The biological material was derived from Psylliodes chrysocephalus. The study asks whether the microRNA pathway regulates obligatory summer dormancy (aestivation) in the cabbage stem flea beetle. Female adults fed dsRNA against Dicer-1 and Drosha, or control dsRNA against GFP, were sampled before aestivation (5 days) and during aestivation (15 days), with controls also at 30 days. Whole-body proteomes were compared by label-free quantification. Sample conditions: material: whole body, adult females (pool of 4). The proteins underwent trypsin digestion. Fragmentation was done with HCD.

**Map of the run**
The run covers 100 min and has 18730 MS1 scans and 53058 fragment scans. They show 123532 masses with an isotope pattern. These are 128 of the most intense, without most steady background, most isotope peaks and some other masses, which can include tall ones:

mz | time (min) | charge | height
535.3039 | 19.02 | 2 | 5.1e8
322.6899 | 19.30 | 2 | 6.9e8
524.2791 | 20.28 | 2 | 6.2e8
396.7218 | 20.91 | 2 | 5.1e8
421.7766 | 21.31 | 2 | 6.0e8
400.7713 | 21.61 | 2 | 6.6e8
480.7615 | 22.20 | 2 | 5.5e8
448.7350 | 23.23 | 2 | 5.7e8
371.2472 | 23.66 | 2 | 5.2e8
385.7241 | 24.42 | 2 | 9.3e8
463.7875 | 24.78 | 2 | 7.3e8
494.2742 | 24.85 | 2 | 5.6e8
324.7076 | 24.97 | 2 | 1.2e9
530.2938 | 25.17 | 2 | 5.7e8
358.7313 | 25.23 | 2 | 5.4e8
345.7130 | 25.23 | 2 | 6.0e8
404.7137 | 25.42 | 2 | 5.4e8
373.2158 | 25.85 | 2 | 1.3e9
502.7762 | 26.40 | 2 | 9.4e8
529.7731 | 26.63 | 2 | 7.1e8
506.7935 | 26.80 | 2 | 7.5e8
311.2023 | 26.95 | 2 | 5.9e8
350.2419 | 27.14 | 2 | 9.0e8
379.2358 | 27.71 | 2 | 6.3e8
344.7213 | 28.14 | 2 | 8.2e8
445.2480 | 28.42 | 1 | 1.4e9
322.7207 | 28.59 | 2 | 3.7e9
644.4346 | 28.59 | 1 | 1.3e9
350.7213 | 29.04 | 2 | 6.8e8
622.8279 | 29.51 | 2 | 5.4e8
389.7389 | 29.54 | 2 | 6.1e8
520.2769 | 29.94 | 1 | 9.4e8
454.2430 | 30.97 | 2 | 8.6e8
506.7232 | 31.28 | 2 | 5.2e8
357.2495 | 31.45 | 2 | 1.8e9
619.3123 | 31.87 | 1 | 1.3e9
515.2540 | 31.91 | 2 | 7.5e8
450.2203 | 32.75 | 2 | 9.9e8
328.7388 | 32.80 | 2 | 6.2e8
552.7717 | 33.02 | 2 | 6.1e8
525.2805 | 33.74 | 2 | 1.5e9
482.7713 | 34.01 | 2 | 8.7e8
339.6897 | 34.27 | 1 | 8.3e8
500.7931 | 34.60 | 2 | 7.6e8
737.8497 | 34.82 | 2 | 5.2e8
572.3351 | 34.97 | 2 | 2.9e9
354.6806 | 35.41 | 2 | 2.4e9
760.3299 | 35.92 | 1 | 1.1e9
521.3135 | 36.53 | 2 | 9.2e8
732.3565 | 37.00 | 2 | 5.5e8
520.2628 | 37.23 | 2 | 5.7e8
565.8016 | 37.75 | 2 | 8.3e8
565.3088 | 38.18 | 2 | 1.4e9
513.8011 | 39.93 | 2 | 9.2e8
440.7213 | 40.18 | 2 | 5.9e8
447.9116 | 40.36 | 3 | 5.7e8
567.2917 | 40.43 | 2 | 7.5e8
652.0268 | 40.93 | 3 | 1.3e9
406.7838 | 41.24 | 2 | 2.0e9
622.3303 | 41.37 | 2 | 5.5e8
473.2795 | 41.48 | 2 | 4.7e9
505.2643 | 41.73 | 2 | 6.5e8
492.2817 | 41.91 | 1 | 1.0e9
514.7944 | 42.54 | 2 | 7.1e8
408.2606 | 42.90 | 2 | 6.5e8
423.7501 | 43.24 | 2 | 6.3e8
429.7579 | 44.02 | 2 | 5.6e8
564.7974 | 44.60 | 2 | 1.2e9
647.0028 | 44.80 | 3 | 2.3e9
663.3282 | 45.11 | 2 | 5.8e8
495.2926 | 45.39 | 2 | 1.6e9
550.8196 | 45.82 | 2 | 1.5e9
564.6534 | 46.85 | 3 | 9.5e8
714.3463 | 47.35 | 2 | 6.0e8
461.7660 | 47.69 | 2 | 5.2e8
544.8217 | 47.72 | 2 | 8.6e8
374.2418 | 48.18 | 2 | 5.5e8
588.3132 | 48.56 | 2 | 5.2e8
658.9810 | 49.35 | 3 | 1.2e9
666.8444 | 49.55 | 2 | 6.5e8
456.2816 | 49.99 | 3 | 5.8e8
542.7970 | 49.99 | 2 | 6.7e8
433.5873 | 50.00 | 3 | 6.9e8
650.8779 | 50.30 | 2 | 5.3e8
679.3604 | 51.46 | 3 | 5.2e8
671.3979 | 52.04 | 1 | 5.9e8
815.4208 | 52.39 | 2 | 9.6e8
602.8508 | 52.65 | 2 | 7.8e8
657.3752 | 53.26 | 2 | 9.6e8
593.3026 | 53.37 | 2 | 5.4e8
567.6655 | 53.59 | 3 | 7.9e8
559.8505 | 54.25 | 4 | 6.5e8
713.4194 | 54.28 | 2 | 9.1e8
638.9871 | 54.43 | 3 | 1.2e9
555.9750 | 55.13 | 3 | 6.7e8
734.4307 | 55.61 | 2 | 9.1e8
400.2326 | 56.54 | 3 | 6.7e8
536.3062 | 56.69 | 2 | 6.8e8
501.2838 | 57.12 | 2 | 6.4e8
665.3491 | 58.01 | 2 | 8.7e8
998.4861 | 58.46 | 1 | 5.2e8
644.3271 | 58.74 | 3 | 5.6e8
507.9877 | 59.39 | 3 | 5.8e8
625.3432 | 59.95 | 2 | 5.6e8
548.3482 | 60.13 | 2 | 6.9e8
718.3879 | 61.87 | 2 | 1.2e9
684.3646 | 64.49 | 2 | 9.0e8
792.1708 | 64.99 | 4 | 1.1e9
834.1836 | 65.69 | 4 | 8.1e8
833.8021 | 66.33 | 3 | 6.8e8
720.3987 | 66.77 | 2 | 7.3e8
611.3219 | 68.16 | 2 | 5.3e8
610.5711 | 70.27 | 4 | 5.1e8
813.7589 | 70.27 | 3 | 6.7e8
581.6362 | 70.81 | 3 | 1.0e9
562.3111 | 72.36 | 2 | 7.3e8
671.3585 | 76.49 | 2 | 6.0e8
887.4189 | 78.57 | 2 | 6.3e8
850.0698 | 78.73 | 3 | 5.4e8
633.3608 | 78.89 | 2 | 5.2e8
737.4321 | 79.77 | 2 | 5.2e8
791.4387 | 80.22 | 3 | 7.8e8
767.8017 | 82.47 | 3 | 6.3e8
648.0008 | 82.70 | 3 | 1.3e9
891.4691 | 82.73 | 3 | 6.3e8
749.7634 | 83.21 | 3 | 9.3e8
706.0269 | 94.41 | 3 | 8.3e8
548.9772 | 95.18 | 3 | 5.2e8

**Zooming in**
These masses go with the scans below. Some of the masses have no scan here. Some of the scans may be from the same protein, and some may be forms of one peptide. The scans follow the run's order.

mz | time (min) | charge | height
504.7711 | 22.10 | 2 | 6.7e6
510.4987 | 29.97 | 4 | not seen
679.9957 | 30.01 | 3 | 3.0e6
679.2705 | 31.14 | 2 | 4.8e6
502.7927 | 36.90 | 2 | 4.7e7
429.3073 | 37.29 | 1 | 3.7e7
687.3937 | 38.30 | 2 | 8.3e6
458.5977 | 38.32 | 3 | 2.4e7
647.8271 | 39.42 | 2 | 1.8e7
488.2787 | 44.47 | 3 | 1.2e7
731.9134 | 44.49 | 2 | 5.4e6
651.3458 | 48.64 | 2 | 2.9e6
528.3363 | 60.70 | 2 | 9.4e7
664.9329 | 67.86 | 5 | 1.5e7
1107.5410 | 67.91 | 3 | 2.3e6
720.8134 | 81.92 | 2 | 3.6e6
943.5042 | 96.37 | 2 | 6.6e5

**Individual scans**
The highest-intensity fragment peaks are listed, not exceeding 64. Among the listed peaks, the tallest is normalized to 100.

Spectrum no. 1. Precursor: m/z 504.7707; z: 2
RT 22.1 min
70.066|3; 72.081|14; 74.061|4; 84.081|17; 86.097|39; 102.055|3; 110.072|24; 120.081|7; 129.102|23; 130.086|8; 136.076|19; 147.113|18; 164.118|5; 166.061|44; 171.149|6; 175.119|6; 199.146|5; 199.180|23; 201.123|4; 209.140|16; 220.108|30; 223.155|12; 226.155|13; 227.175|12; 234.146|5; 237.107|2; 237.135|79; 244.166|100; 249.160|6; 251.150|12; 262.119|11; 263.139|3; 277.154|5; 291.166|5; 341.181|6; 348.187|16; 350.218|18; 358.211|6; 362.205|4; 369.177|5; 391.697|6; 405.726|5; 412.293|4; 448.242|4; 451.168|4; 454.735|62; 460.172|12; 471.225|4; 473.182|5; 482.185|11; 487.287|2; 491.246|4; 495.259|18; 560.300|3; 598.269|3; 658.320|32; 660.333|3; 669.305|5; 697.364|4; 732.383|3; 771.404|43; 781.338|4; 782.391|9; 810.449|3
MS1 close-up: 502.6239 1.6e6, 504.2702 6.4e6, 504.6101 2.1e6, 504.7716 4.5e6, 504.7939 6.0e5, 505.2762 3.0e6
Shortlist:
* VHIYFGGSK picked at isotope +1, 99%
Annotation:
70.066|3 (unknown); 72.081|14 (imm(V)); 74.061|4 (unknown); 84.081|17 (imm(K-NH3)); 86.097|39 (imm(L/I)); 102.055|3 (unknown); 110.072|24 (imm(H)); 120.081|7 (imm(F)); 129.102|23 (y1-H2O); 130.086|8 (y1-NH3); 136.076|19 (imm(Y)); 147.113|18 (y1); 164.118|5 (unknown); 166.061|44 (unknown); 171.149|6 (unknown); 175.119|6 (unknown); 199.146|5 (unknown); 199.180|23 (unknown); 201.123|4 (unknown); 209.140|16 (a2); 220.108|30 (unknown); 223.155|12 (internal-HI-CO); 226.155|13 (unknown); 227.175|12 (unknown); 234.146|5 (y2); 237.107|2 (unknown); 237.135|79 (b2); 244.166|100 (unknown); 249.160|6 (internal-IY-CO); 251.150|12 (internal-HI); 262.119|11 (internal-FGG); 263.139|3 (unknown); 277.154|5 (internal-IY); 291.166|5 (y3); 341.181|6 (unknown); 348.187|16 (y4); 350.218|18 (b3); 358.211|6 (unknown); 362.205|4 (unknown); 369.177|5 (unknown); 391.697|6 (unknown); 405.726|5 (unknown); 412.293|4 (unknown); 448.242|4 (unknown); 451.168|4 (unknown); 454.735|62 (y8++); 460.172|12 (unknown); 471.225|4 (unknown); 473.182|5 (unknown); 482.185|11 (unknown); 487.287|2 (unknown); 491.246|4 (unknown); 495.259|18 (y5); 560.300|3 (unknown); 598.269|3 (unknown); 658.320|32 (y6); 660.333|3 (unknown); 669.305|5 (unknown); 697.364|4 (unknown); 732.383|3 (unknown); 771.404|43 (y7); 781.338|4 (unknown); 782.391|9 (unknown); 810.449|3 (unknown)

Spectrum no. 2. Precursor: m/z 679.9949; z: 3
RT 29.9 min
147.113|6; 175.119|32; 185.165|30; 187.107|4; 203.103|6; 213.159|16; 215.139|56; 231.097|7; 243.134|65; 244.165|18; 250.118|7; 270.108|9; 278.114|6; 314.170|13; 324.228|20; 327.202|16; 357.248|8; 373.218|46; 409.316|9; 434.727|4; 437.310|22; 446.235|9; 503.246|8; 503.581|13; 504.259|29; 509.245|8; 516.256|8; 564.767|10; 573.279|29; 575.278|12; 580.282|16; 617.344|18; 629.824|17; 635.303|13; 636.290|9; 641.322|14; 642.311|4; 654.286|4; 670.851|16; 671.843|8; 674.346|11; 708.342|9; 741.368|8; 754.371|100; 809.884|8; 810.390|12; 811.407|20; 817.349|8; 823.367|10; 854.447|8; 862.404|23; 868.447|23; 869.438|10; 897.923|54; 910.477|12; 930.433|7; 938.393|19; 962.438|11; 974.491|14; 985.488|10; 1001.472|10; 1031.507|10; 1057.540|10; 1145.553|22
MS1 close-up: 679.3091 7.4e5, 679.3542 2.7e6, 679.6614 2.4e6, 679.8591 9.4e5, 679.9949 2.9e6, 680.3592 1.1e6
Shortlist:
* LEASEPESHFVHVEVGDR picked at isotope +1, 99%
Annotation:
147.113|6 (unknown); 175.119|32 (y1); 185.165|30 (unknown); 187.107|4 (unknown); 203.103|6 (unknown); 213.159|16 (unknown); 215.139|56 (a2); 231.097|7 (unknown); 243.134|65 (b2); 244.165|18 (unknown); 250.118|7 (unknown); 270.108|9 (unknown); 278.114|6 (unknown); 314.170|13 (b3); 324.228|20 (unknown); 327.202|16 (unknown); 357.248|8 (unknown); 373.218|46 (unknown); 409.316|9 (unknown); 434.727|4 (unknown); 437.310|22 (unknown); 446.235|9 (y4); 503.246|8 (unknown); 503.581|13 (unknown); 504.259|29 (unknown); 509.245|8 (unknown); 516.256|8 (unknown); 564.767|10 (unknown); 573.279|29 (unknown); 575.278|12 (y5); 580.282|16 (unknown); 617.344|18 (unknown); 629.824|17 (unknown); 635.303|13 (unknown); 636.290|9 (unknown); 641.322|14 (y11++); 642.311|4 (unknown); 654.286|4 (unknown); 670.851|16 (unknown); 671.843|8 (unknown); 674.346|11 (y6); 708.342|9 (unknown); 741.368|8 (unknown); 754.371|100 (y13++); 809.884|8 (y14-H2O++); 810.390|12 (y14-H2O++ isotope); 811.407|20 (y7); 817.349|8 (unknown); 823.367|10 (unknown); 854.447|8 (unknown); 862.404|23 (y15++); 868.447|23 (unknown); 869.438|10 (unknown); 897.923|54 (y16++); 910.477|12 (y8); 930.433|7 (unknown); 938.393|19 (unknown); 962.438|11 (y17++); 974.491|14 (unknown); 985.488|10 (unknown); 1001.472|10 (unknown); 1031.507|10 (unknown); 1057.540|10 (y9); 1145.553|22 (unknown)

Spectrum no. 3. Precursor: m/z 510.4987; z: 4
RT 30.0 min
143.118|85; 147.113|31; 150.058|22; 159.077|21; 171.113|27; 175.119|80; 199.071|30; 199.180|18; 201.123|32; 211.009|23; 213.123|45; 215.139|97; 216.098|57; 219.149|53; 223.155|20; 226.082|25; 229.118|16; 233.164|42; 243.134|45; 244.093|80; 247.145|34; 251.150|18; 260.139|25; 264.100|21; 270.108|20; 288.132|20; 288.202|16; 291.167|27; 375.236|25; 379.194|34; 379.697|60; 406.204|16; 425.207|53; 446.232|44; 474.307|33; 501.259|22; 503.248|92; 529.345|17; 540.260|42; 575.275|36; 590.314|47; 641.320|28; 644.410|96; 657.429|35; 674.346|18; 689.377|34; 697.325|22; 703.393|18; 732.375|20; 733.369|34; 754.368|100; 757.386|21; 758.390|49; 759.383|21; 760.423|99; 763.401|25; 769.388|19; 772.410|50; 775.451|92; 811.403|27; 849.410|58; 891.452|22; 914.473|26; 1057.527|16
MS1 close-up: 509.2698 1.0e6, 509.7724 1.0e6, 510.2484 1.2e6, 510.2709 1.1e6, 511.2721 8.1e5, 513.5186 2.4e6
Shortlist:
* LEASEPESHFVHVEVGDR picked at isotope +2, 99%
Annotation:
143.118|85 (unknown); 147.113|31 (unknown); 150.058|22 (unknown); 159.077|21 (unknown); 171.113|27 (unknown); 175.119|80 (y1); 199.071|30 (unknown); 199.180|18 (unknown); 201.123|32 (unknown); 211.009|23 (unknown); 213.123|45 (unknown); 215.139|97 (a2); 216.098|57 (unknown); 219.149|53 (unknown); 223.155|20 (unknown); 226.082|25 (unknown); 229.118|16 (unknown); 233.164|42 (unknown); 243.134|45 (b2); 244.093|80 (unknown); 247.145|34 (unknown); 251.150|18 (unknown); 260.139|25 (unknown); 264.100|21 (unknown); 270.108|20 (unknown); 288.132|20 (unknown); 288.202|16 (unknown); 291.167|27 (unknown); 375.236|25 (unknown); 379.194|34 (unknown); 379.697|60 (unknown); 406.204|16 (y7++); 425.207|53 (unknown); 446.232|44 (y4); 474.307|33 (unknown); 501.259|22 (unknown); 503.248|92 (y13+++); 529.345|17 (unknown); 540.260|42 (unknown); 575.275|36 (y5); 590.314|47 (unknown); 641.320|28 (y11++); 644.410|96 (unknown); 657.429|35 (unknown); 674.346|18 (y6); 689.377|34 (unknown); 697.325|22 (y12-NH3++); 703.393|18 (unknown); 732.375|20 (unknown); 733.369|34 (unknown); 754.368|100 (y13++); 757.386|21 (unknown); 758.390|49 (unknown); 759.383|21 (unknown); 760.423|99 (unknown); 763.401|25 (unknown); 769.388|19 (unknown); 772.410|50 (unknown); 775.451|92 (unknown); 811.403|27 (y7); 849.410|58 (unknown); 891.452|22 (unknown); 914.473|26 (unknown); 1057.527|16 (unknown)

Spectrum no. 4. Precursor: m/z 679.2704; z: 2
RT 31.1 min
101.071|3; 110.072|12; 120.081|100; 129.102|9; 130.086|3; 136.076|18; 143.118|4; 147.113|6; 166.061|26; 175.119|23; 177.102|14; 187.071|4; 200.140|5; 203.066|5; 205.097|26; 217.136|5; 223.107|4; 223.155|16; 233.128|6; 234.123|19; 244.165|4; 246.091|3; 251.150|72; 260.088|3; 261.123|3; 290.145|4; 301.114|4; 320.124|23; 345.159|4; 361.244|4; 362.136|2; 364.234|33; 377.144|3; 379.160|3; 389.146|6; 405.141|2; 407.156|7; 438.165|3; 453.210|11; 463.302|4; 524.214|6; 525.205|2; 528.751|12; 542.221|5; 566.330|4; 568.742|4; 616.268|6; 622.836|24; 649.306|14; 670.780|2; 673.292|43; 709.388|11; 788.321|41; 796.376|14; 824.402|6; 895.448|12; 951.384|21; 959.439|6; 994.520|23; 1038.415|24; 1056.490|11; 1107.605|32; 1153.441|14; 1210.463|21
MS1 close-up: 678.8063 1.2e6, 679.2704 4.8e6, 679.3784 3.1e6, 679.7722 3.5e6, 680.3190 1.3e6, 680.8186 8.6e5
Shortlist:
* FGDSYDGYYDR, 99%
Annotation:
101.071|3 (unknown); 110.072|12 (unknown); 120.081|100 (imm(F)); 129.102|9 (unknown); 130.086|3 (unknown); 136.076|18 (imm(Y)); 143.118|4 (unknown); 147.113|6 (unknown); 166.061|26 (unknown); 175.119|23 (y1); 177.102|14 (a2); 187.071|4 (unknown); 200.140|5 (unknown); 203.066|5 (internal-DS); 205.097|26 (b2); 217.136|5 (unknown); 223.107|4 (unknown); 223.155|16 (unknown); 233.128|6 (unknown); 234.123|19 (unknown); 244.165|4 (unknown); 246.091|3 (unknown); 251.150|72 (unknown); 260.088|3 (internal-GDS); 261.123|3 (unknown); 290.145|4 (y2); 301.114|4 (unknown); 320.124|23 (b3); 345.159|4 (unknown); 361.244|4 (unknown); 362.136|2 (unknown); 364.234|33 (unknown); 377.144|3 (unknown); 379.160|3 (a4); 389.146|6 (b4-H2O); 405.141|2 (unknown); 407.156|7 (b4); 438.165|3 (unknown); 453.210|11 (y3); 463.302|4 (unknown); 524.214|6 (unknown); 525.205|2 (unknown); 528.751|12 (unknown); 542.221|5 (unknown); 566.330|4 (unknown); 568.742|4 (unknown); 616.268|6 (y4); 622.836|24 (unknown); 649.306|14 (unknown); 670.780|2 (unknown); 673.292|43 (y5); 709.388|11 (unknown); 788.321|41 (y6); 796.376|14 (unknown); 824.402|6 (unknown); 895.448|12 (unknown); 951.384|21 (y7); 959.439|6 (unknown); 994.520|23 (unknown); 1038.415|24 (y8); 1056.490|11 (unknown); 1107.605|32 (unknown); 1153.441|14 (y9); 1210.463|21 (y10)
Looks chimeric with: ADNPYFGC[+57.0215]TVGR, charge 2, m/z 678.80; its peaks: b2 187.071, b3 301.114, y6 649.306, y7 796.376, y8 959.439, y9 1056.490

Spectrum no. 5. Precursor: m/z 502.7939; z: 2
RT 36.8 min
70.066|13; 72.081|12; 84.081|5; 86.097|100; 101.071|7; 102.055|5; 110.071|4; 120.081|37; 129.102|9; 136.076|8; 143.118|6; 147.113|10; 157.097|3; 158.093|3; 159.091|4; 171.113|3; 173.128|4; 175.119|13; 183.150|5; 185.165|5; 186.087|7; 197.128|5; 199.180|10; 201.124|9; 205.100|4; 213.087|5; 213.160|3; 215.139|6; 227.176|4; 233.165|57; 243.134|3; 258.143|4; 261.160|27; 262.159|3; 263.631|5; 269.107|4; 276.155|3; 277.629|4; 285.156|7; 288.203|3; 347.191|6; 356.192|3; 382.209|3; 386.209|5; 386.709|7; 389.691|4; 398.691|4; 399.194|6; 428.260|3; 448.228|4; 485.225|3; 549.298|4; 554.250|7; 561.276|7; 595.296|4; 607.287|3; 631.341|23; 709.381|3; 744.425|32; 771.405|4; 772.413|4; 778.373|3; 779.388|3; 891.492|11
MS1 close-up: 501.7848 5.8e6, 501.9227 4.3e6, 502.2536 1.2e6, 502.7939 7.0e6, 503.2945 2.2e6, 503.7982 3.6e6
Shortlist:
* IFIGNLAEK, 99%
Annotation:
70.066|13 (unknown); 72.081|12 (unknown); 84.081|5 (imm(K-NH3)); 86.097|100 (imm(L/I)); 101.071|7 (unknown); 102.055|5 (imm(E)); 110.071|4 (unknown); 120.081|37 (imm(F)); 129.102|9 (y1-H2O); 136.076|8 (unknown); 143.118|6 (internal-IG-CO); 147.113|10 (y1); 157.097|3 (unknown); 158.093|3 (unknown); 159.091|4 (unknown); 171.113|3 (internal-IG); 173.128|4 (unknown); 175.119|13 (unknown); 183.150|5 (unknown); 185.165|5 (unknown); 186.087|7 (unknown); 197.128|5 (unknown); 199.180|10 (unknown); 201.124|9 (unknown); 205.100|4 (unknown); 213.087|5 (unknown); 213.160|3 (unknown); 215.139|6 (unknown); 227.176|4 (unknown); 233.165|57 (a2); 243.134|3 (unknown); 258.143|4 (y2-H2O); 261.160|27 (b2); 262.159|3 (unknown); 263.631|5 (unknown); 269.107|4 (unknown); 276.155|3 (y2); 277.629|4 (unknown); 285.156|7 (internal-IGN); 288.203|3 (unknown); 347.191|6 (y3); 356.192|3 (internal-GNLA); 382.209|3 (unknown); 386.209|5 (unknown); 386.709|7 (unknown); 389.691|4 (unknown); 398.691|4 (unknown); 399.194|6 (unknown); 428.260|3 (unknown); 448.228|4 (unknown); 485.225|3 (unknown); 549.298|4 (unknown); 554.250|7 (unknown); 561.276|7 (unknown); 595.296|4 (unknown); 607.287|3 (unknown); 631.341|23 (y6); 709.381|3 (unknown); 744.425|32 (y7); 771.405|4 (unknown); 772.413|4 (unknown); 778.373|3 (unknown); 779.388|3 (unknown); 891.492|11 (y8)

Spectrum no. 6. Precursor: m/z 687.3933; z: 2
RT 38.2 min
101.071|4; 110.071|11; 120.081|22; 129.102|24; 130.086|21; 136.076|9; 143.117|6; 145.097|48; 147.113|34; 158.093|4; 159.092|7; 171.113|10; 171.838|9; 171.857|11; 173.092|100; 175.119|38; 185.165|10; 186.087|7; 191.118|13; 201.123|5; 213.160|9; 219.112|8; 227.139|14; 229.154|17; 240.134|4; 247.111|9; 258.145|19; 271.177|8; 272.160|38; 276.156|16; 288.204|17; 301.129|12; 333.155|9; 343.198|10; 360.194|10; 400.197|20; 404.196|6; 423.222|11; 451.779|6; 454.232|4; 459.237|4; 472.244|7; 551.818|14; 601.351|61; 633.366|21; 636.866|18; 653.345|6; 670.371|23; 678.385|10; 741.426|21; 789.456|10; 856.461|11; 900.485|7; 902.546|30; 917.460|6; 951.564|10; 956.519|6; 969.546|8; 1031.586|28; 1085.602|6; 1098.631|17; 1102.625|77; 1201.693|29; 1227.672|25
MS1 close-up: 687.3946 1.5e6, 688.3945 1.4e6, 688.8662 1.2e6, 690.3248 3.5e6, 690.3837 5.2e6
Shortlist:
* TAVAELRPLFEK, 99%
Annotation:
101.071|4 (unknown); 110.071|11 (unknown); 120.081|22 (imm(F)); 129.102|24 (y1-H2O); 130.086|21 (y1-NH3); 136.076|9 (unknown); 143.117|6 (internal-AV-CO); 145.097|48 (a2); 147.113|34 (y1); 158.093|4 (unknown); 159.092|7 (unknown); 171.113|10 (internal-AV); 171.838|9 (unknown); 171.857|11 (unknown); 173.092|100 (b2); 175.119|38 (unknown); 185.165|10 (unknown); 186.087|7 (unknown); 191.118|13 (unknown); 201.123|5 (unknown); 213.160|9 (unknown); 219.112|8 (unknown); 227.139|14 (unknown); 229.154|17 (unknown); 240.134|4 (unknown); 247.111|9 (unknown); 258.145|19 (y2-H2O); 271.177|8 (unknown); 272.160|38 (b3); 276.156|16 (y2); 288.204|17 (unknown); 301.129|12 (unknown); 333.155|9 (unknown); 343.198|10 (b4); 360.194|10 (unknown); 400.197|20 (unknown); 404.196|6 (unknown); 423.222|11 (y3); 451.779|6 (y7++); 454.232|4 (b5-H2O); 459.237|4 (unknown); 472.244|7 (b5); 551.818|14 (y9++); 601.351|61 (y10++); 633.366|21 (y5); 636.866|18 (y11++); 653.345|6 (unknown); 670.371|23 (unknown); 678.385|10 (p-H2O++); 741.426|21 (b7); 789.456|10 (y6); 856.461|11 (unknown); 900.485|7 (unknown); 902.546|30 (y7); 917.460|6 (unknown); 951.564|10 (b9); 956.519|6 (unknown); 969.546|8 (unknown); 1031.586|28 (y8); 1085.602|6 (y9-NH3); 1098.631|17 (b10); 1102.625|77 (y9); 1201.693|29 (y10); 1227.672|25 (b11)

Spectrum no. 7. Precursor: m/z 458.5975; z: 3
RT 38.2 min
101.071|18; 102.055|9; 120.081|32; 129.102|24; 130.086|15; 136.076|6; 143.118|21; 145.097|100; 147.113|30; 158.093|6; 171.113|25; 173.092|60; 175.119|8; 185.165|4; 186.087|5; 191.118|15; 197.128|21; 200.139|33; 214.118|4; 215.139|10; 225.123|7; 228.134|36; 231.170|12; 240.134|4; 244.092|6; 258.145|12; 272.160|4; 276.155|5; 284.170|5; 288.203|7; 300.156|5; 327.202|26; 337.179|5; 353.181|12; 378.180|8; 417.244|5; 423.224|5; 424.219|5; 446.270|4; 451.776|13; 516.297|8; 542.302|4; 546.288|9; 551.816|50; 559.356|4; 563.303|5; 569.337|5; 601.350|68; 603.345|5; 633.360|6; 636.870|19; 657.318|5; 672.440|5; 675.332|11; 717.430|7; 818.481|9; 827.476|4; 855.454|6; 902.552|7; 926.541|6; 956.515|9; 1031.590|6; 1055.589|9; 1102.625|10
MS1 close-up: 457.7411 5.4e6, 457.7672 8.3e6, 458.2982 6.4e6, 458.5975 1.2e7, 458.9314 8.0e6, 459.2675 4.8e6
The same neutral mass as scan 6, in a different charge state and at about the same time. Recurring here: scan 6's y5, y7, y7++, y8, y9, y9++, y10++ and y11++.
Shortlist:
* TAVAELRPLFEK, 99%
Annotation:
101.071|18 (unknown); 102.055|9 (imm(E)); 120.081|32 (imm(F)); 129.102|24 (y1-H2O); 130.086|15 (y1-NH3); 136.076|6 (unknown); 143.118|21 (internal-AV-CO); 145.097|100 (a2); 147.113|30 (y1); 158.093|6 (unknown); 171.113|25 (internal-AV); 173.092|60 (b2); 175.119|8 (unknown); 185.165|4 (unknown); 186.087|5 (unknown); 191.118|15 (unknown); 197.128|21 (unknown); 200.139|33 (unknown); 214.118|4 (unknown); 215.139|10 (unknown); 225.123|7 (unknown); 228.134|36 (unknown); 231.170|12 (unknown); 240.134|4 (unknown); 244.092|6 (unknown); 258.145|12 (y2-H2O); 272.160|4 (b3); 276.155|5 (y2); 284.170|5 (unknown); 288.203|7 (unknown); 300.156|5 (internal-VAE); 327.202|26 (unknown); 337.179|5 (unknown); 353.181|12 (unknown); 378.180|8 (unknown); 417.244|5 (unknown); 423.224|5 (y3); 424.219|5 (unknown); 446.270|4 (unknown); 451.776|13 (y7++); 516.297|8 (y8++); 542.302|4 (unknown); 546.288|9 (unknown); 551.816|50 (y9++); 559.356|4 (unknown); 563.303|5 (unknown); 569.337|5 (unknown); 601.350|68 (y10++); 603.345|5 (unknown); 633.360|6 (y5); 636.870|19 (y11++); 657.318|5 (unknown); 672.440|5 (unknown); 675.332|11 (unknown); 717.430|7 (unknown); 818.481|9 (unknown); 827.476|4 (unknown); 855.454|6 (unknown); 902.552|7 (y7); 926.541|6 (unknown); 956.515|9 (unknown); 1031.590|6 (y8); 1055.589|9 (unknown); 1102.625|10 (y9)

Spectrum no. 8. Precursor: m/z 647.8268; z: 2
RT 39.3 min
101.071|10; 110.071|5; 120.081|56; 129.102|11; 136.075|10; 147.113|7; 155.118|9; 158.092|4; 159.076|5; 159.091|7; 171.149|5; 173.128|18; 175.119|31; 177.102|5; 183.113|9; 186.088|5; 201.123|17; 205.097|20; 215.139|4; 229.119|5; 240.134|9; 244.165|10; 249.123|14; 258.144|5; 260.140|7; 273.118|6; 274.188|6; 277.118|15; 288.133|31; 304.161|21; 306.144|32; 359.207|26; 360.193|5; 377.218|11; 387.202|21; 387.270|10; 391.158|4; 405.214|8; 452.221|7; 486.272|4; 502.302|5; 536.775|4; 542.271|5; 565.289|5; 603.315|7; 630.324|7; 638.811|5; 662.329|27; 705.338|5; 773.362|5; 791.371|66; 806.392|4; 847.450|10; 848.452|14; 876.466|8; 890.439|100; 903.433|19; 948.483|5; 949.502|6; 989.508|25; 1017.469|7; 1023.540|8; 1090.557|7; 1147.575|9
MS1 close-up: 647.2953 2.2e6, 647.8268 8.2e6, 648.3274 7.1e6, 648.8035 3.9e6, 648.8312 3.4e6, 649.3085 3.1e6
Shortlist:
* FGTVVEC[+57.0215]DIVR, 99%
Annotation:
101.071|10 (unknown); 110.071|5 (unknown); 120.081|56 (imm(F)); 129.102|11 (unknown); 136.075|10 (unknown); 147.113|7 (unknown); 155.118|9 (unknown); 158.092|4 (y1-NH3); 159.076|5 (internal-GT); 159.091|7 (unknown); 171.149|5 (unknown); 173.128|18 (internal-TV-CO); 175.119|31 (y1); 177.102|5 (a2); 183.113|9 (internal-TV-H2O); 186.088|5 (unknown); 201.123|17 (internal-TV); 205.097|20 (b2); 215.139|4 (unknown); 229.119|5 (internal-VE); 240.134|9 (internal-GTV-H2O); 244.165|10 (unknown); 249.123|14 (unknown); 258.144|5 (internal-GTV); 260.140|7 (unknown); 273.118|6 (unknown); 274.188|6 (y2); 277.118|15 (unknown); 288.133|31 (b3-H2O); 304.161|21 (unknown); 306.144|32 (b3); 359.207|26 (unknown); 360.193|5 (unknown); 377.218|11 (a4); 387.202|21 (b4-H2O); 387.270|10 (y3); 391.158|4 (unknown); 405.214|8 (b4); 452.221|7 (unknown); 486.272|4 (b5-H2O); 502.302|5 (y4); 536.775|4 (y9-H2O++); 542.271|5 (unknown); 565.289|5 (y10-H2O++); 603.315|7 (unknown); 630.324|7 (unknown); 638.811|5 (unknown); 662.329|27 (y5); 705.338|5 (unknown); 773.362|5 (y6-H2O); 791.371|66 (y6); 806.392|4 (unknown); 847.450|10 (unknown); 848.452|14 (unknown); 876.466|8 (unknown); 890.439|100 (y7); 903.433|19 (unknown); 948.483|5 (unknown); 949.502|6 (unknown); 989.508|25 (y8); 1017.469|7 (unknown); 1023.540|8 (unknown); 1090.557|7 (y9); 1147.575|9 (y10)

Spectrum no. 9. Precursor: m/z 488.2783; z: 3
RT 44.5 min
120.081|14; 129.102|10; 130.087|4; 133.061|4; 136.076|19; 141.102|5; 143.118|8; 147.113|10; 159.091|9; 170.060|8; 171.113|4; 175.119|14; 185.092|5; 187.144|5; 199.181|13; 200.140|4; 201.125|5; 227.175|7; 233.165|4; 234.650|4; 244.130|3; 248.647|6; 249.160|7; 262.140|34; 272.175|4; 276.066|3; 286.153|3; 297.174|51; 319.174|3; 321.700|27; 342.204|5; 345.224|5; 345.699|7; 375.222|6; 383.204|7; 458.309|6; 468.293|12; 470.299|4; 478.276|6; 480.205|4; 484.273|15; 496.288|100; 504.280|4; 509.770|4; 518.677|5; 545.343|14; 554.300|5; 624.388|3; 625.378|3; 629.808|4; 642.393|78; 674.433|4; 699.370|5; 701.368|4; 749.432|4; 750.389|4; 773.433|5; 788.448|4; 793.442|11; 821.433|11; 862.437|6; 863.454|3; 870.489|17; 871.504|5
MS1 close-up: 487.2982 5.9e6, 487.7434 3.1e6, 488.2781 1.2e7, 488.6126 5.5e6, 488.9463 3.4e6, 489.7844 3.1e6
Shortlist:
* REPLPPMPSIGLR, 99%
Annotation:
120.081|14 (unknown); 129.102|10 (unknown); 130.087|4 (unknown); 133.061|4 (unknown); 136.076|19 (unknown); 141.102|5 (unknown); 143.118|8 (internal-IG-CO); 147.113|10 (unknown); 159.091|9 (unknown); 170.060|8 (unknown); 171.113|4 (internal-IG); 175.119|14 (y1); 185.092|5 (internal-PS); 187.144|5 (unknown); 199.181|13 (unknown); 200.140|4 (unknown); 201.125|5 (internal-SI); 227.175|7 (unknown); 233.165|4 (unknown); 234.650|4 (unknown); 244.130|3 (unknown); 248.647|6 (b4++); 249.160|7 (unknown); 262.140|34 (unknown); 272.175|4 (unknown); 276.066|3 (unknown); 286.153|3 (b2); 297.174|51 (b5++); 319.174|3 (unknown); 321.700|27 (y6++); 342.204|5 (unknown); 345.224|5 (y3); 345.699|7 (b6++); 375.222|6 (unknown); 383.204|7 (b3); 458.309|6 (y4); 468.293|12 (a4); 470.299|4 (unknown); 478.276|6 (b4-H2O); 480.205|4 (unknown); 484.273|15 (y9++); 496.288|100 (b4); 504.280|4 (unknown); 509.770|4 (unknown); 518.677|5 (unknown); 545.343|14 (y5); 554.300|5 (unknown); 624.388|3 (y6-H2O); 625.378|3 (unknown); 629.808|4 (unknown); 642.393|78 (y6); 674.433|4 (unknown); 699.370|5 (unknown); 701.368|4 (unknown); 749.432|4 (unknown); 750.389|4 (unknown); 773.433|5 (y7); 788.448|4 (unknown); 793.442|11 (a7); 821.433|11 (b7); 862.437|6 (unknown); 863.454|3 (unknown); 870.489|17 (y8); 871.504|5 (unknown)

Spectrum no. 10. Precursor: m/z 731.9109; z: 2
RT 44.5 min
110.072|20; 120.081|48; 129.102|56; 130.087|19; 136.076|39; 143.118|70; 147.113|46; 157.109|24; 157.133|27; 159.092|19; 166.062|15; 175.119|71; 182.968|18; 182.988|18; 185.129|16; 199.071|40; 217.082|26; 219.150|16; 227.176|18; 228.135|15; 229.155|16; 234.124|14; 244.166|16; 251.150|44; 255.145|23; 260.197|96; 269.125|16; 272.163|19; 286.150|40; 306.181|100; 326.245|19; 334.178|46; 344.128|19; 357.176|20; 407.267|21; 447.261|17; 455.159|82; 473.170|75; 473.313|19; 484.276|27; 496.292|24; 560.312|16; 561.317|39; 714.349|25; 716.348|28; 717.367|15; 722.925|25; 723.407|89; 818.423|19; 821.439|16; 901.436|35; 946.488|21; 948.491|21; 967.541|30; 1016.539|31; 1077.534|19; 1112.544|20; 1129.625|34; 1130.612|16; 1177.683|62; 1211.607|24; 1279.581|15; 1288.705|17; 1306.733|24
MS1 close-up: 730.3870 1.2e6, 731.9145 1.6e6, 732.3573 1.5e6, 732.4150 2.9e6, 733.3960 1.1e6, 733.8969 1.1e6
The same neutral mass as scan 9, at another charge and at about the same time. The peaks in common include that scan's b2, b4, b7, y1 and y9++.
Shortlist:
* REPLPPMPSIGLR, 90%
Annotation:
110.072|20 (unknown); 120.081|48 (unknown); 129.102|56 (unknown); 130.087|19 (unknown); 136.076|39 (unknown); 143.118|70 (unknown); 147.113|46 (unknown); 157.109|24 (y1-H2O); 157.133|27 (unknown); 159.092|19 (unknown); 166.062|15 (unknown); 175.119|71 (y1); 182.968|18 (unknown); 182.988|18 (unknown); 185.129|16 (unknown); 199.071|40 (unknown); 217.082|26 (unknown); 219.150|16 (unknown); 227.176|18 (unknown); 228.135|15 (unknown); 229.155|16 (unknown); 234.124|14 (unknown); 244.166|16 (unknown); 251.150|44 (unknown); 255.145|23 (unknown); 260.197|96 (unknown); 269.125|16 (b2-NH3); 272.163|19 (unknown); 286.150|40 (b2); 306.181|100 (unknown); 326.245|19 (unknown); 334.178|46 (unknown); 344.128|19 (unknown); 357.176|20 (unknown); 407.267|21 (unknown); 447.261|17 (unknown); 455.159|82 (unknown); 473.170|75 (unknown); 473.313|19 (unknown); 484.276|27 (y9++); 496.292|24 (b4); 560.312|16 (unknown); 561.317|39 (unknown); 714.349|25 (unknown); 716.348|28 (unknown); 717.367|15 (unknown); 722.925|25 (p-H2O++); 723.407|89 (p-NH3++); 818.423|19 (unknown); 821.439|16 (b7); 901.436|35 (unknown); 946.488|21 (unknown); 948.491|21 (unknown); 967.541|30 (y9); 1016.539|31 (unknown); 1077.534|19 (unknown); 1112.544|20 (unknown); 1129.625|34 (unknown); 1130.612|16 (unknown); 1177.683|62 (y11); 1211.607|24 (unknown); 1279.581|15 (unknown); 1288.705|17 (b12); 1306.733|24 (y12)

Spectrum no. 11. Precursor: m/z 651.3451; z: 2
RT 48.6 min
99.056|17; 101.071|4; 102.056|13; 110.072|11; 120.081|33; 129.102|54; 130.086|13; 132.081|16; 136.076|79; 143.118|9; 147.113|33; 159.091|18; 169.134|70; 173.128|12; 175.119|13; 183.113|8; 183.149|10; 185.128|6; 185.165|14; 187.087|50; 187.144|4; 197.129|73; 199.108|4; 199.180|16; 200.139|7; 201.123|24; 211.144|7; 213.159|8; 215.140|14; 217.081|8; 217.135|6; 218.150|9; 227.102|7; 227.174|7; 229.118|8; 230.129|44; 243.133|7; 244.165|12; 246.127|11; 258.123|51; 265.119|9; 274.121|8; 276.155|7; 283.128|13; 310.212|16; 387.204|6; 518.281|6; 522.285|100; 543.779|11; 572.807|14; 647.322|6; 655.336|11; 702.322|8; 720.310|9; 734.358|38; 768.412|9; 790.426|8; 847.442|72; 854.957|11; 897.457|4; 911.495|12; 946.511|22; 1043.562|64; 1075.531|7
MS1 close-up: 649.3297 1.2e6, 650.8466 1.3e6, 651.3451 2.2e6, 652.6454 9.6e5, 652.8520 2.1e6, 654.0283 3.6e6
Shortlist:
* AWPVISEEIEK picked at isotope +1, 99%
Annotation:
99.056|17 (unknown); 101.071|4 (unknown); 102.056|13 (imm(E)); 110.072|11 (unknown); 120.081|33 (unknown); 129.102|54 (y1-H2O); 130.086|13 (y1-NH3); 132.081|16 (unknown); 136.076|79 (unknown); 143.118|9 (unknown); 147.113|33 (y1); 159.091|18 (imm(W)); 169.134|70 (unknown); 173.128|12 (unknown); 175.119|13 (unknown); 183.113|8 (unknown); 183.149|10 (unknown); 185.128|6 (unknown); 185.165|14 (unknown); 187.087|50 (unknown); 187.144|4 (unknown); 197.129|73 (unknown); 199.108|4 (unknown); 199.180|16 (unknown); 200.139|7 (unknown); 201.123|24 (unknown); 211.144|7 (unknown); 213.159|8 (unknown); 215.140|14 (unknown); 217.081|8 (unknown); 217.135|6 (unknown); 218.150|9 (unknown); 227.102|7 (unknown); 227.174|7 (unknown); 229.118|8 (unknown); 230.129|44 (a2); 243.133|7 (unknown); 244.165|12 (unknown); 246.127|11 (unknown); 258.123|51 (b2); 265.119|9 (unknown); 274.121|8 (unknown); 276.155|7 (y2); 283.128|13 (unknown); 310.212|16 (internal-PVI); 387.204|6 (unknown); 518.281|6 (y4); 522.285|100 (y9++); 543.779|11 (unknown); 572.807|14 (unknown); 647.322|6 (y5); 655.336|11 (unknown); 702.322|8 (unknown); 720.310|9 (unknown); 734.358|38 (y6); 768.412|9 (unknown); 790.426|8 (unknown); 847.442|72 (y7); 854.957|11 (unknown); 897.457|4 (unknown); 911.495|12 (unknown); 946.511|22 (y8); 1043.562|64 (y9); 1075.531|7 (unknown)

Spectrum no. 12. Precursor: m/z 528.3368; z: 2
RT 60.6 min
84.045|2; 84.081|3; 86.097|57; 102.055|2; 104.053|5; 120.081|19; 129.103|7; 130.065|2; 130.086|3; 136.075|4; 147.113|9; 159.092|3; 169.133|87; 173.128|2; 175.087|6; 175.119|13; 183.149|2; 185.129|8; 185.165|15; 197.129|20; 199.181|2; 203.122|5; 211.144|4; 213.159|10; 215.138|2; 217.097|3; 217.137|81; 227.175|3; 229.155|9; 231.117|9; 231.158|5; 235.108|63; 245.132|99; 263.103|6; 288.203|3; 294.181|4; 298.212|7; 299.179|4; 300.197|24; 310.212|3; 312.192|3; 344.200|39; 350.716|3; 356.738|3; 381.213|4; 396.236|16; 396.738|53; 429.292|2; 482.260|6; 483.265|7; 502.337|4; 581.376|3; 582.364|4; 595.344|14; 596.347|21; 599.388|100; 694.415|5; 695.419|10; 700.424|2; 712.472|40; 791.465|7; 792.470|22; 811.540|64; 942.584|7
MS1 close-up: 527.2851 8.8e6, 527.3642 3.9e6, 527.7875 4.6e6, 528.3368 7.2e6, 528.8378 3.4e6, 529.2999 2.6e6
Shortlist:
* LMVLPTIIR, 99%
Annotation:
84.045|2 (unknown); 84.081|3 (unknown); 86.097|57 (imm(L/I)); 102.055|2 (unknown); 104.053|5 (imm(M)); 120.081|19 (unknown); 129.103|7 (unknown); 130.065|2 (unknown); 130.086|3 (unknown); 136.075|4 (unknown); 147.113|9 (unknown); 159.092|3 (unknown); 169.133|87 (unknown); 173.128|2 (unknown); 175.087|6 (unknown); 175.119|13 (y1); 183.149|2 (internal-LP-CO); 185.129|8 (unknown); 185.165|15 (internal-VL-CO); 197.129|20 (internal-TI-H2O); 199.181|2 (internal-II-CO); 203.122|5 (internal-MV-CO); 211.144|4 (internal-LP); 213.159|10 (internal-VL); 215.138|2 (internal-TI); 217.097|3 (unknown); 217.137|81 (a2); 227.175|3 (internal-II); 229.155|9 (unknown); 231.117|9 (internal-MV); 231.158|5 (unknown); 235.108|63 (unknown); 245.132|99 (b2); 263.103|6 (unknown); 288.203|3 (y2); 294.181|4 (unknown); 298.212|7 (unknown); 299.179|4 (unknown); 300.197|24 (y5++); 310.212|3 (internal-VLP); 312.192|3 (internal-LPT); 344.200|39 (b3); 350.716|3 (unknown); 356.738|3 (y6++); 381.213|4 (unknown); 396.236|16 (unknown); 396.738|53 (unknown); 429.292|2 (unknown); 482.260|6 (unknown); 483.265|7 (unknown); 502.337|4 (y4); 581.376|3 (y5-H2O); 582.364|4 (y5-NH3); 595.344|14 (unknown); 596.347|21 (unknown); 599.388|100 (y5); 694.415|5 (unknown); 695.419|10 (unknown); 700.424|2 (unknown); 712.472|40 (y6); 791.465|7 (unknown); 792.470|22 (unknown); 811.540|64 (y7); 942.584|7 (y8)
Looks chimeric with: DFPVITSFK, charge 2, m/z 527.28; its peaks: y1 147.113, b2 263.103, y2 294.181, y3 381.213, y4 482.260, y5 595.344, y6 694.415, y7 791.465

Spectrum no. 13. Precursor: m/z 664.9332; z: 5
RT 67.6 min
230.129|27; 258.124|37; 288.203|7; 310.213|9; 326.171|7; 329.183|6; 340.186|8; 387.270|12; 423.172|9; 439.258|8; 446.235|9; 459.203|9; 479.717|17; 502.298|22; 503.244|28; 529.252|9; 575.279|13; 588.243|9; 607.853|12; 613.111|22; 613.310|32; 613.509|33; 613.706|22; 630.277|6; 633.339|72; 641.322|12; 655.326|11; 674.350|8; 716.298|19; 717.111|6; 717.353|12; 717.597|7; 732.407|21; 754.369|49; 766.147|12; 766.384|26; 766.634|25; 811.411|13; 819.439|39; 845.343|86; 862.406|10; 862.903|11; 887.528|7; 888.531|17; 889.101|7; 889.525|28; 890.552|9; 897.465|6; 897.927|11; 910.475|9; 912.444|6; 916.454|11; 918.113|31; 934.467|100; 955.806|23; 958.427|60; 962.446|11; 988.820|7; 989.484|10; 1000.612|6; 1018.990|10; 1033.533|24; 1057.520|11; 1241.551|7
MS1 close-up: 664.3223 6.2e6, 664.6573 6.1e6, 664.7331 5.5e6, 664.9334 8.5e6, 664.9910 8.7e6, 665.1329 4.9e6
Shortlist:
* AWPVISEEIEKLEASEPESHFVHVEVGDR picked at isotope +2, 99%
Annotation:
230.129|27 (a2); 258.124|37 (b2); 288.203|7 (unknown); 310.213|9 (internal-PVI); 326.171|7 (unknown); 329.183|6 (unknown); 340.186|8 (unknown); 387.270|12 (unknown); 423.172|9 (unknown); 439.258|8 (unknown); 446.235|9 (y4); 459.203|9 (unknown); 479.717|17 (unknown); 502.298|22 (unknown); 503.244|28 (y13+++); 529.252|9 (unknown); 575.279|13 (y5); 588.243|9 (unknown); 607.853|12 (unknown); 613.111|22 (y27^5); 613.310|32 (y27^5 isotope); 613.509|33 (y27^5 2nd isotope); 613.706|22 (y27^5 3rd isotope); 630.277|6 (unknown); 633.339|72 (unknown); 641.322|12 (y11++); 655.326|11 (internal-PVISEE); 674.350|8 (y6); 716.298|19 (unknown); 717.111|6 (unknown); 717.353|12 (unknown); 717.597|7 (unknown); 732.407|21 (unknown); 754.369|49 (y13++); 766.147|12 (unknown); 766.384|26 (unknown); 766.634|25 (unknown); 811.411|13 (y7); 819.439|39 (unknown); 845.343|86 (unknown); 862.406|10 (y15++); 862.903|11 (y15++ isotope); 887.528|7 (unknown); 888.531|17 (unknown); 889.101|7 (y23+++); 889.525|28 (unknown); 890.552|9 (unknown); 897.465|6 (b16-H2O++); 897.927|11 (y16++); 910.475|9 (y8); 912.444|6 (b8); 916.454|11 (unknown); 918.113|31 (y24+++); 934.467|100 (unknown); 955.806|23 (y25+++); 958.427|60 (unknown); 962.446|11 (y17++); 988.820|7 (y26+++); 989.484|10 (unknown); 1000.612|6 (unknown); 1018.990|10 (y18++); 1033.533|24 (unknown); 1057.520|11 (unknown); 1241.551|7 (unknown)

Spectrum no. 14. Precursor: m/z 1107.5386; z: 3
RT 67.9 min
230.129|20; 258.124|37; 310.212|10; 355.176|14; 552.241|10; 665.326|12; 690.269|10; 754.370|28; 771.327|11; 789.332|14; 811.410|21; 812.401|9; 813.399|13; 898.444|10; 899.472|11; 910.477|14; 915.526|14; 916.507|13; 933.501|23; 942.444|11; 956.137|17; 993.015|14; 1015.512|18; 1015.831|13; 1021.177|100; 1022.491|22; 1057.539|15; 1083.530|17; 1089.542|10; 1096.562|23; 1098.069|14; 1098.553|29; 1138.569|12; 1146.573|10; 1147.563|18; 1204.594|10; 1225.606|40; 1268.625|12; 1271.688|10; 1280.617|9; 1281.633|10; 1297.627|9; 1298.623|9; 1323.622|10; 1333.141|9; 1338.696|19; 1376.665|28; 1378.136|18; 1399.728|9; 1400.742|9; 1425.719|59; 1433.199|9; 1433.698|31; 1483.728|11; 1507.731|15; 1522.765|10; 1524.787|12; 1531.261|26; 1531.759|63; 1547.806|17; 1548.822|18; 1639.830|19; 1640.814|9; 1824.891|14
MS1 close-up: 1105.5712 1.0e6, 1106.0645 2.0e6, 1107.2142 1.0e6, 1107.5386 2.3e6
Shortlist:
* AWPVISEEIEKLEASEPESHFVHVEVGDR picked at isotope +2, 90%
Annotation:
230.129|20 (a2); 258.124|37 (b2); 310.212|10 (internal-PVI); 355.176|14 (b3); 552.241|10 (unknown); 665.326|12 (unknown); 690.269|10 (unknown); 754.370|28 (y13++); 771.327|11 (unknown); 789.332|14 (unknown); 811.410|21 (y7); 812.401|9 (unknown); 813.399|13 (unknown); 898.444|10 (unknown); 899.472|11 (unknown); 910.477|14 (y8); 915.526|14 (unknown); 916.507|13 (unknown); 933.501|23 (unknown); 942.444|11 (unknown); 956.137|17 (unknown); 993.015|14 (unknown); 1015.512|18 (unknown); 1015.831|13 (unknown); 1021.177|100 (y27+++); 1022.491|22 (unknown); 1057.539|15 (y9); 1083.530|17 (unknown); 1089.542|10 (unknown); 1096.562|23 (unknown); 1098.069|14 (unknown); 1098.553|29 (unknown); 1138.569|12 (unknown); 1146.573|10 (unknown); 1147.563|18 (y20++); 1204.594|10 (unknown); 1225.606|40 (unknown); 1268.625|12 (y22++); 1271.688|10 (unknown); 1280.617|9 (unknown); 1281.633|10 (y11); 1297.627|9 (unknown); 1298.623|9 (unknown); 1323.622|10 (unknown); 1333.141|9 (y23++); 1338.696|19 (unknown); 1376.665|28 (y24++); 1378.136|18 (unknown); 1399.728|9 (unknown); 1400.742|9 (unknown); 1425.719|59 (unknown); 1433.199|9 (y25++); 1433.698|31 (y25++ isotope); 1483.728|11 (unknown); 1507.731|15 (y13); 1522.765|10 (y27-NH3++); 1524.787|12 (b13); 1531.261|26 (y27++); 1531.759|63 (y27++ isotope); 1547.806|17 (unknown); 1548.822|18 (unknown); 1639.830|19 (unknown); 1640.814|9 (unknown); 1824.891|14 (unknown)

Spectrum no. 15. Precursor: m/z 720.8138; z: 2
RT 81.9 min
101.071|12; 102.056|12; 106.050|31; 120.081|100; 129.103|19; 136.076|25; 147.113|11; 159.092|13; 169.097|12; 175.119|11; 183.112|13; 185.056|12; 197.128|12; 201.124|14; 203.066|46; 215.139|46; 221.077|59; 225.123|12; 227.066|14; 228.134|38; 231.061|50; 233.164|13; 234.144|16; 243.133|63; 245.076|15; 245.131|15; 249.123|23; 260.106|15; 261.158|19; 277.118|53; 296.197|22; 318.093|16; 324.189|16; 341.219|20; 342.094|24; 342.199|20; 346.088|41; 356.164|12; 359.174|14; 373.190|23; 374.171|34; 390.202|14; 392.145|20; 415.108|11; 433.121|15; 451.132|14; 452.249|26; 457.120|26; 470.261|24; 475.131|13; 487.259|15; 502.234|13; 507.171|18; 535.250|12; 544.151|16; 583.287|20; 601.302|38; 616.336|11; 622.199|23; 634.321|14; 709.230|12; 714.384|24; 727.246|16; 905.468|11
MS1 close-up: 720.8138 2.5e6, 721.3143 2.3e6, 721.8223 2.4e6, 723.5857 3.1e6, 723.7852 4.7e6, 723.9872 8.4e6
Shortlist:
* ELVQMLFEDDDS, 99%
Annotation:
101.071|12 (imm(Q)); 102.056|12 (a1); 106.050|31 (y1); 120.081|100 (imm(F)); 129.103|19 (unknown); 136.076|25 (unknown); 147.113|11 (unknown); 159.092|13 (unknown); 169.097|12 (unknown); 175.119|11 (unknown); 183.112|13 (unknown); 185.056|12 (unknown); 197.128|12 (unknown); 201.124|14 (unknown); 203.066|46 (y2-H2O); 215.139|46 (a2); 221.077|59 (y2); 225.123|12 (b2-H2O); 227.066|14 (internal-ED-H2O); 228.134|38 (internal-VQ); 231.061|50 (internal-DD); 233.164|13 (internal-LF-CO); 234.144|16 (unknown); 243.133|63 (b2); 245.076|15 (internal-ED); 245.131|15 (internal-ML); 249.123|23 (internal-FE-CO); 260.106|15 (internal-QM); 261.158|19 (internal-LF); 277.118|53 (internal-FE); 296.197|22 (unknown); 318.093|16 (y3-H2O); 324.189|16 (b3-H2O); 341.219|20 (internal-LVQ); 342.094|24 (unknown); 342.199|20 (b3); 346.088|41 (internal-DDD); 356.164|12 (unknown); 359.174|14 (internal-VQM); 373.190|23 (internal-QML); 374.171|34 (unknown); 390.202|14 (internal-LFE); 392.145|20 (internal-FED); 415.108|11 (unknown); 433.121|15 (y4-H2O); 451.132|14 (y4); 452.249|26 (b4-H2O); 457.120|26 (unknown); 470.261|24 (b4); 475.131|13 (internal-EDDD); 487.259|15 (unknown); 502.234|13 (unknown); 507.171|18 (internal-FEDD); 535.250|12 (unknown); 544.151|16 (unknown); 583.287|20 (b5-H2O); 601.302|38 (b5); 616.336|11 (unknown); 622.199|23 (unknown); 634.321|14 (unknown); 709.230|12 (y6-H2O); 714.384|24 (b6); 727.246|16 (y6); 905.468|11 (unknown)

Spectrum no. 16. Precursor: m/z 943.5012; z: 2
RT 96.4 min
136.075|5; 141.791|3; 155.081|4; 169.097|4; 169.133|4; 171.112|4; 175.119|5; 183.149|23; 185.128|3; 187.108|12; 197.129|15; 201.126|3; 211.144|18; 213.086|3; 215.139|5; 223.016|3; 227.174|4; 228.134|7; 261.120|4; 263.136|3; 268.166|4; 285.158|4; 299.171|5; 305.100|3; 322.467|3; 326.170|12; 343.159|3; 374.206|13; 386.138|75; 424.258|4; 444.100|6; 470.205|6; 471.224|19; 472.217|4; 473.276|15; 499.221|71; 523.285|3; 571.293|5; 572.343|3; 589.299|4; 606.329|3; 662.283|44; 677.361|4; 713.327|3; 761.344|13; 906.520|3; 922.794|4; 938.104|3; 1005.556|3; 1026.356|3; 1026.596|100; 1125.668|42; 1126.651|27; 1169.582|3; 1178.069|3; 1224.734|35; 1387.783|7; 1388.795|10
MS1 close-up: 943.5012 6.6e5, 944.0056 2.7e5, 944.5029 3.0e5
Shortlist:
* [+42.0106]-MDPLYVVPETILGQLR, 90%
Annotation:
136.075|5 (imm(Y)); 141.791|3 (unknown); 155.081|4 (unknown); 169.097|4 (unknown); 169.133|4 (internal-VP-CO); 171.112|4 (internal-LG); 175.119|5 (y1); 183.149|23 (internal-PL-CO); 185.128|3 (unknown); 187.108|12 (unknown); 197.129|15 (internal-VP); 201.126|3 (unknown); 211.144|18 (internal-PL); 213.086|3 (internal-DP); 215.139|5 (internal-TI); 223.016|3 (unknown); 227.174|4 (internal-IL); 228.134|7 (unknown); 261.120|4 (unknown); 263.136|3 (internal-YV); 268.166|4 (unknown); 285.158|4 (unknown); 299.171|5 (internal-LGQ); 305.100|3 (unknown); 322.467|3 (unknown); 326.170|12 (internal-DPL); 343.159|3 (unknown); 374.206|13 (internal-PLY); 386.138|75 (b3); 424.258|4 (unknown); 444.100|6 (unknown); 470.205|6 (unknown); 471.224|19 (a4); 472.217|4 (unknown); 473.276|15 (y4); 499.221|71 (b4); 523.285|3 (unknown); 571.293|5 (unknown); 572.343|3 (internal-PLYVV); 589.299|4 (unknown); 606.329|3 (unknown); 662.283|44 (b5); 677.361|4 (unknown); 713.327|3 (unknown); 761.344|13 (b6); 906.520|3 (unknown); 922.794|4 (unknown); 938.104|3 (unknown); 1005.556|3 (unknown); 1026.356|3 (unknown); 1026.596|100 (y9); 1125.668|42 (y10); 1126.651|27 (unknown); 1169.582|3 (unknown); 1178.069|3 (unknown); 1224.734|35 (y11); 1387.783|7 (y12); 1388.795|10 (y12 isotope)

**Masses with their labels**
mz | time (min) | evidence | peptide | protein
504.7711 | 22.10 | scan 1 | VHIYFGGSK picked at isotope +1 | Thioredoxin domain-containing protein 17 (A0A9P0CIR8)
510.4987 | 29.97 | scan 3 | LEASEPESHFVHVEVGDR picked at isotope +2 | Thioredoxin domain-containing protein 17 (A0A9P0CIR8)
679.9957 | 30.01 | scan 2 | LEASEPESHFVHVEVGDR picked at isotope +1 | Thioredoxin domain-containing protein 17 (A0A9P0CIR8)
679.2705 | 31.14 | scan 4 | FGDSYDGYYDR | RNA-binding protein lark (A0A9P0GBQ2)
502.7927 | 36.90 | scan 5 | IFIGNLAEK | RNA-binding protein lark (A0A9P0GBQ2)
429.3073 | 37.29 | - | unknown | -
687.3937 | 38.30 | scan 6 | TAVAELRPLFEK | RNA-binding protein lark (A0A9P0GBQ2)
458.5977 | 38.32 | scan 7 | TAVAELRPLFEK | RNA-binding protein lark (A0A9P0GBQ2)
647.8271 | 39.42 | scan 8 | FGTVVEC[+57.0215]DIVR | RNA-binding protein lark (A0A9P0GBQ2)
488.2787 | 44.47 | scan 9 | REPLPPMPSIGLR | RNA-binding protein lark (A0A9P0GBQ2)
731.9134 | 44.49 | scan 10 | REPLPPMPSIGLR | RNA-binding protein lark (A0A9P0GBQ2)
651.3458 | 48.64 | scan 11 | AWPVISEEIEK picked at isotope +1 | Thioredoxin domain-containing protein 17 (A0A9P0CIR8)
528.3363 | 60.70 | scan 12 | LMVLPTIIR | Thioredoxin domain-containing protein 17 (A0A9P0CIR8)
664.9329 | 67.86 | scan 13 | AWPVISEEIEKLEASEPESHFVHVEVGDR picked at isotope +2 | Thioredoxin domain-containing protein 17 (A0A9P0CIR8)
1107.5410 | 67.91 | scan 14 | AWPVISEEIEKLEASEPESHFVHVEVGDR picked at isotope +2 | Thioredoxin domain-containing protein 17 (A0A9P0CIR8)
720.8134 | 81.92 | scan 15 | ELVQMLFEDDDS | Thioredoxin domain-containing protein 17 (A0A9P0CIR8)
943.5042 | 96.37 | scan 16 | [+42.0106]-MDPLYVVPETILGQLR | RING-type domain-containing protein (A0A9P0D5L6)

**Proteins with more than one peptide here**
- Scans 1, 2, 3, 11, 12, 13, 14 and 15: 6 peptides of Thioredoxin domain-containing protein 17 (PSYICH_LOCUS2497, A0A9P0CIR8). These scans cover residues 27-35, 50-78, 96-104 and 120-131 of its 131 residues.
- Scans 4, 5, 6, 7, 8, 9 and 10: 5 peptides of RNA-binding protein lark (PSYICH_LOCUS10622, A0A9P0GBQ2). These scans cover residues 12-32, 112-122, 227-237 and 278-290 of its 362 residues.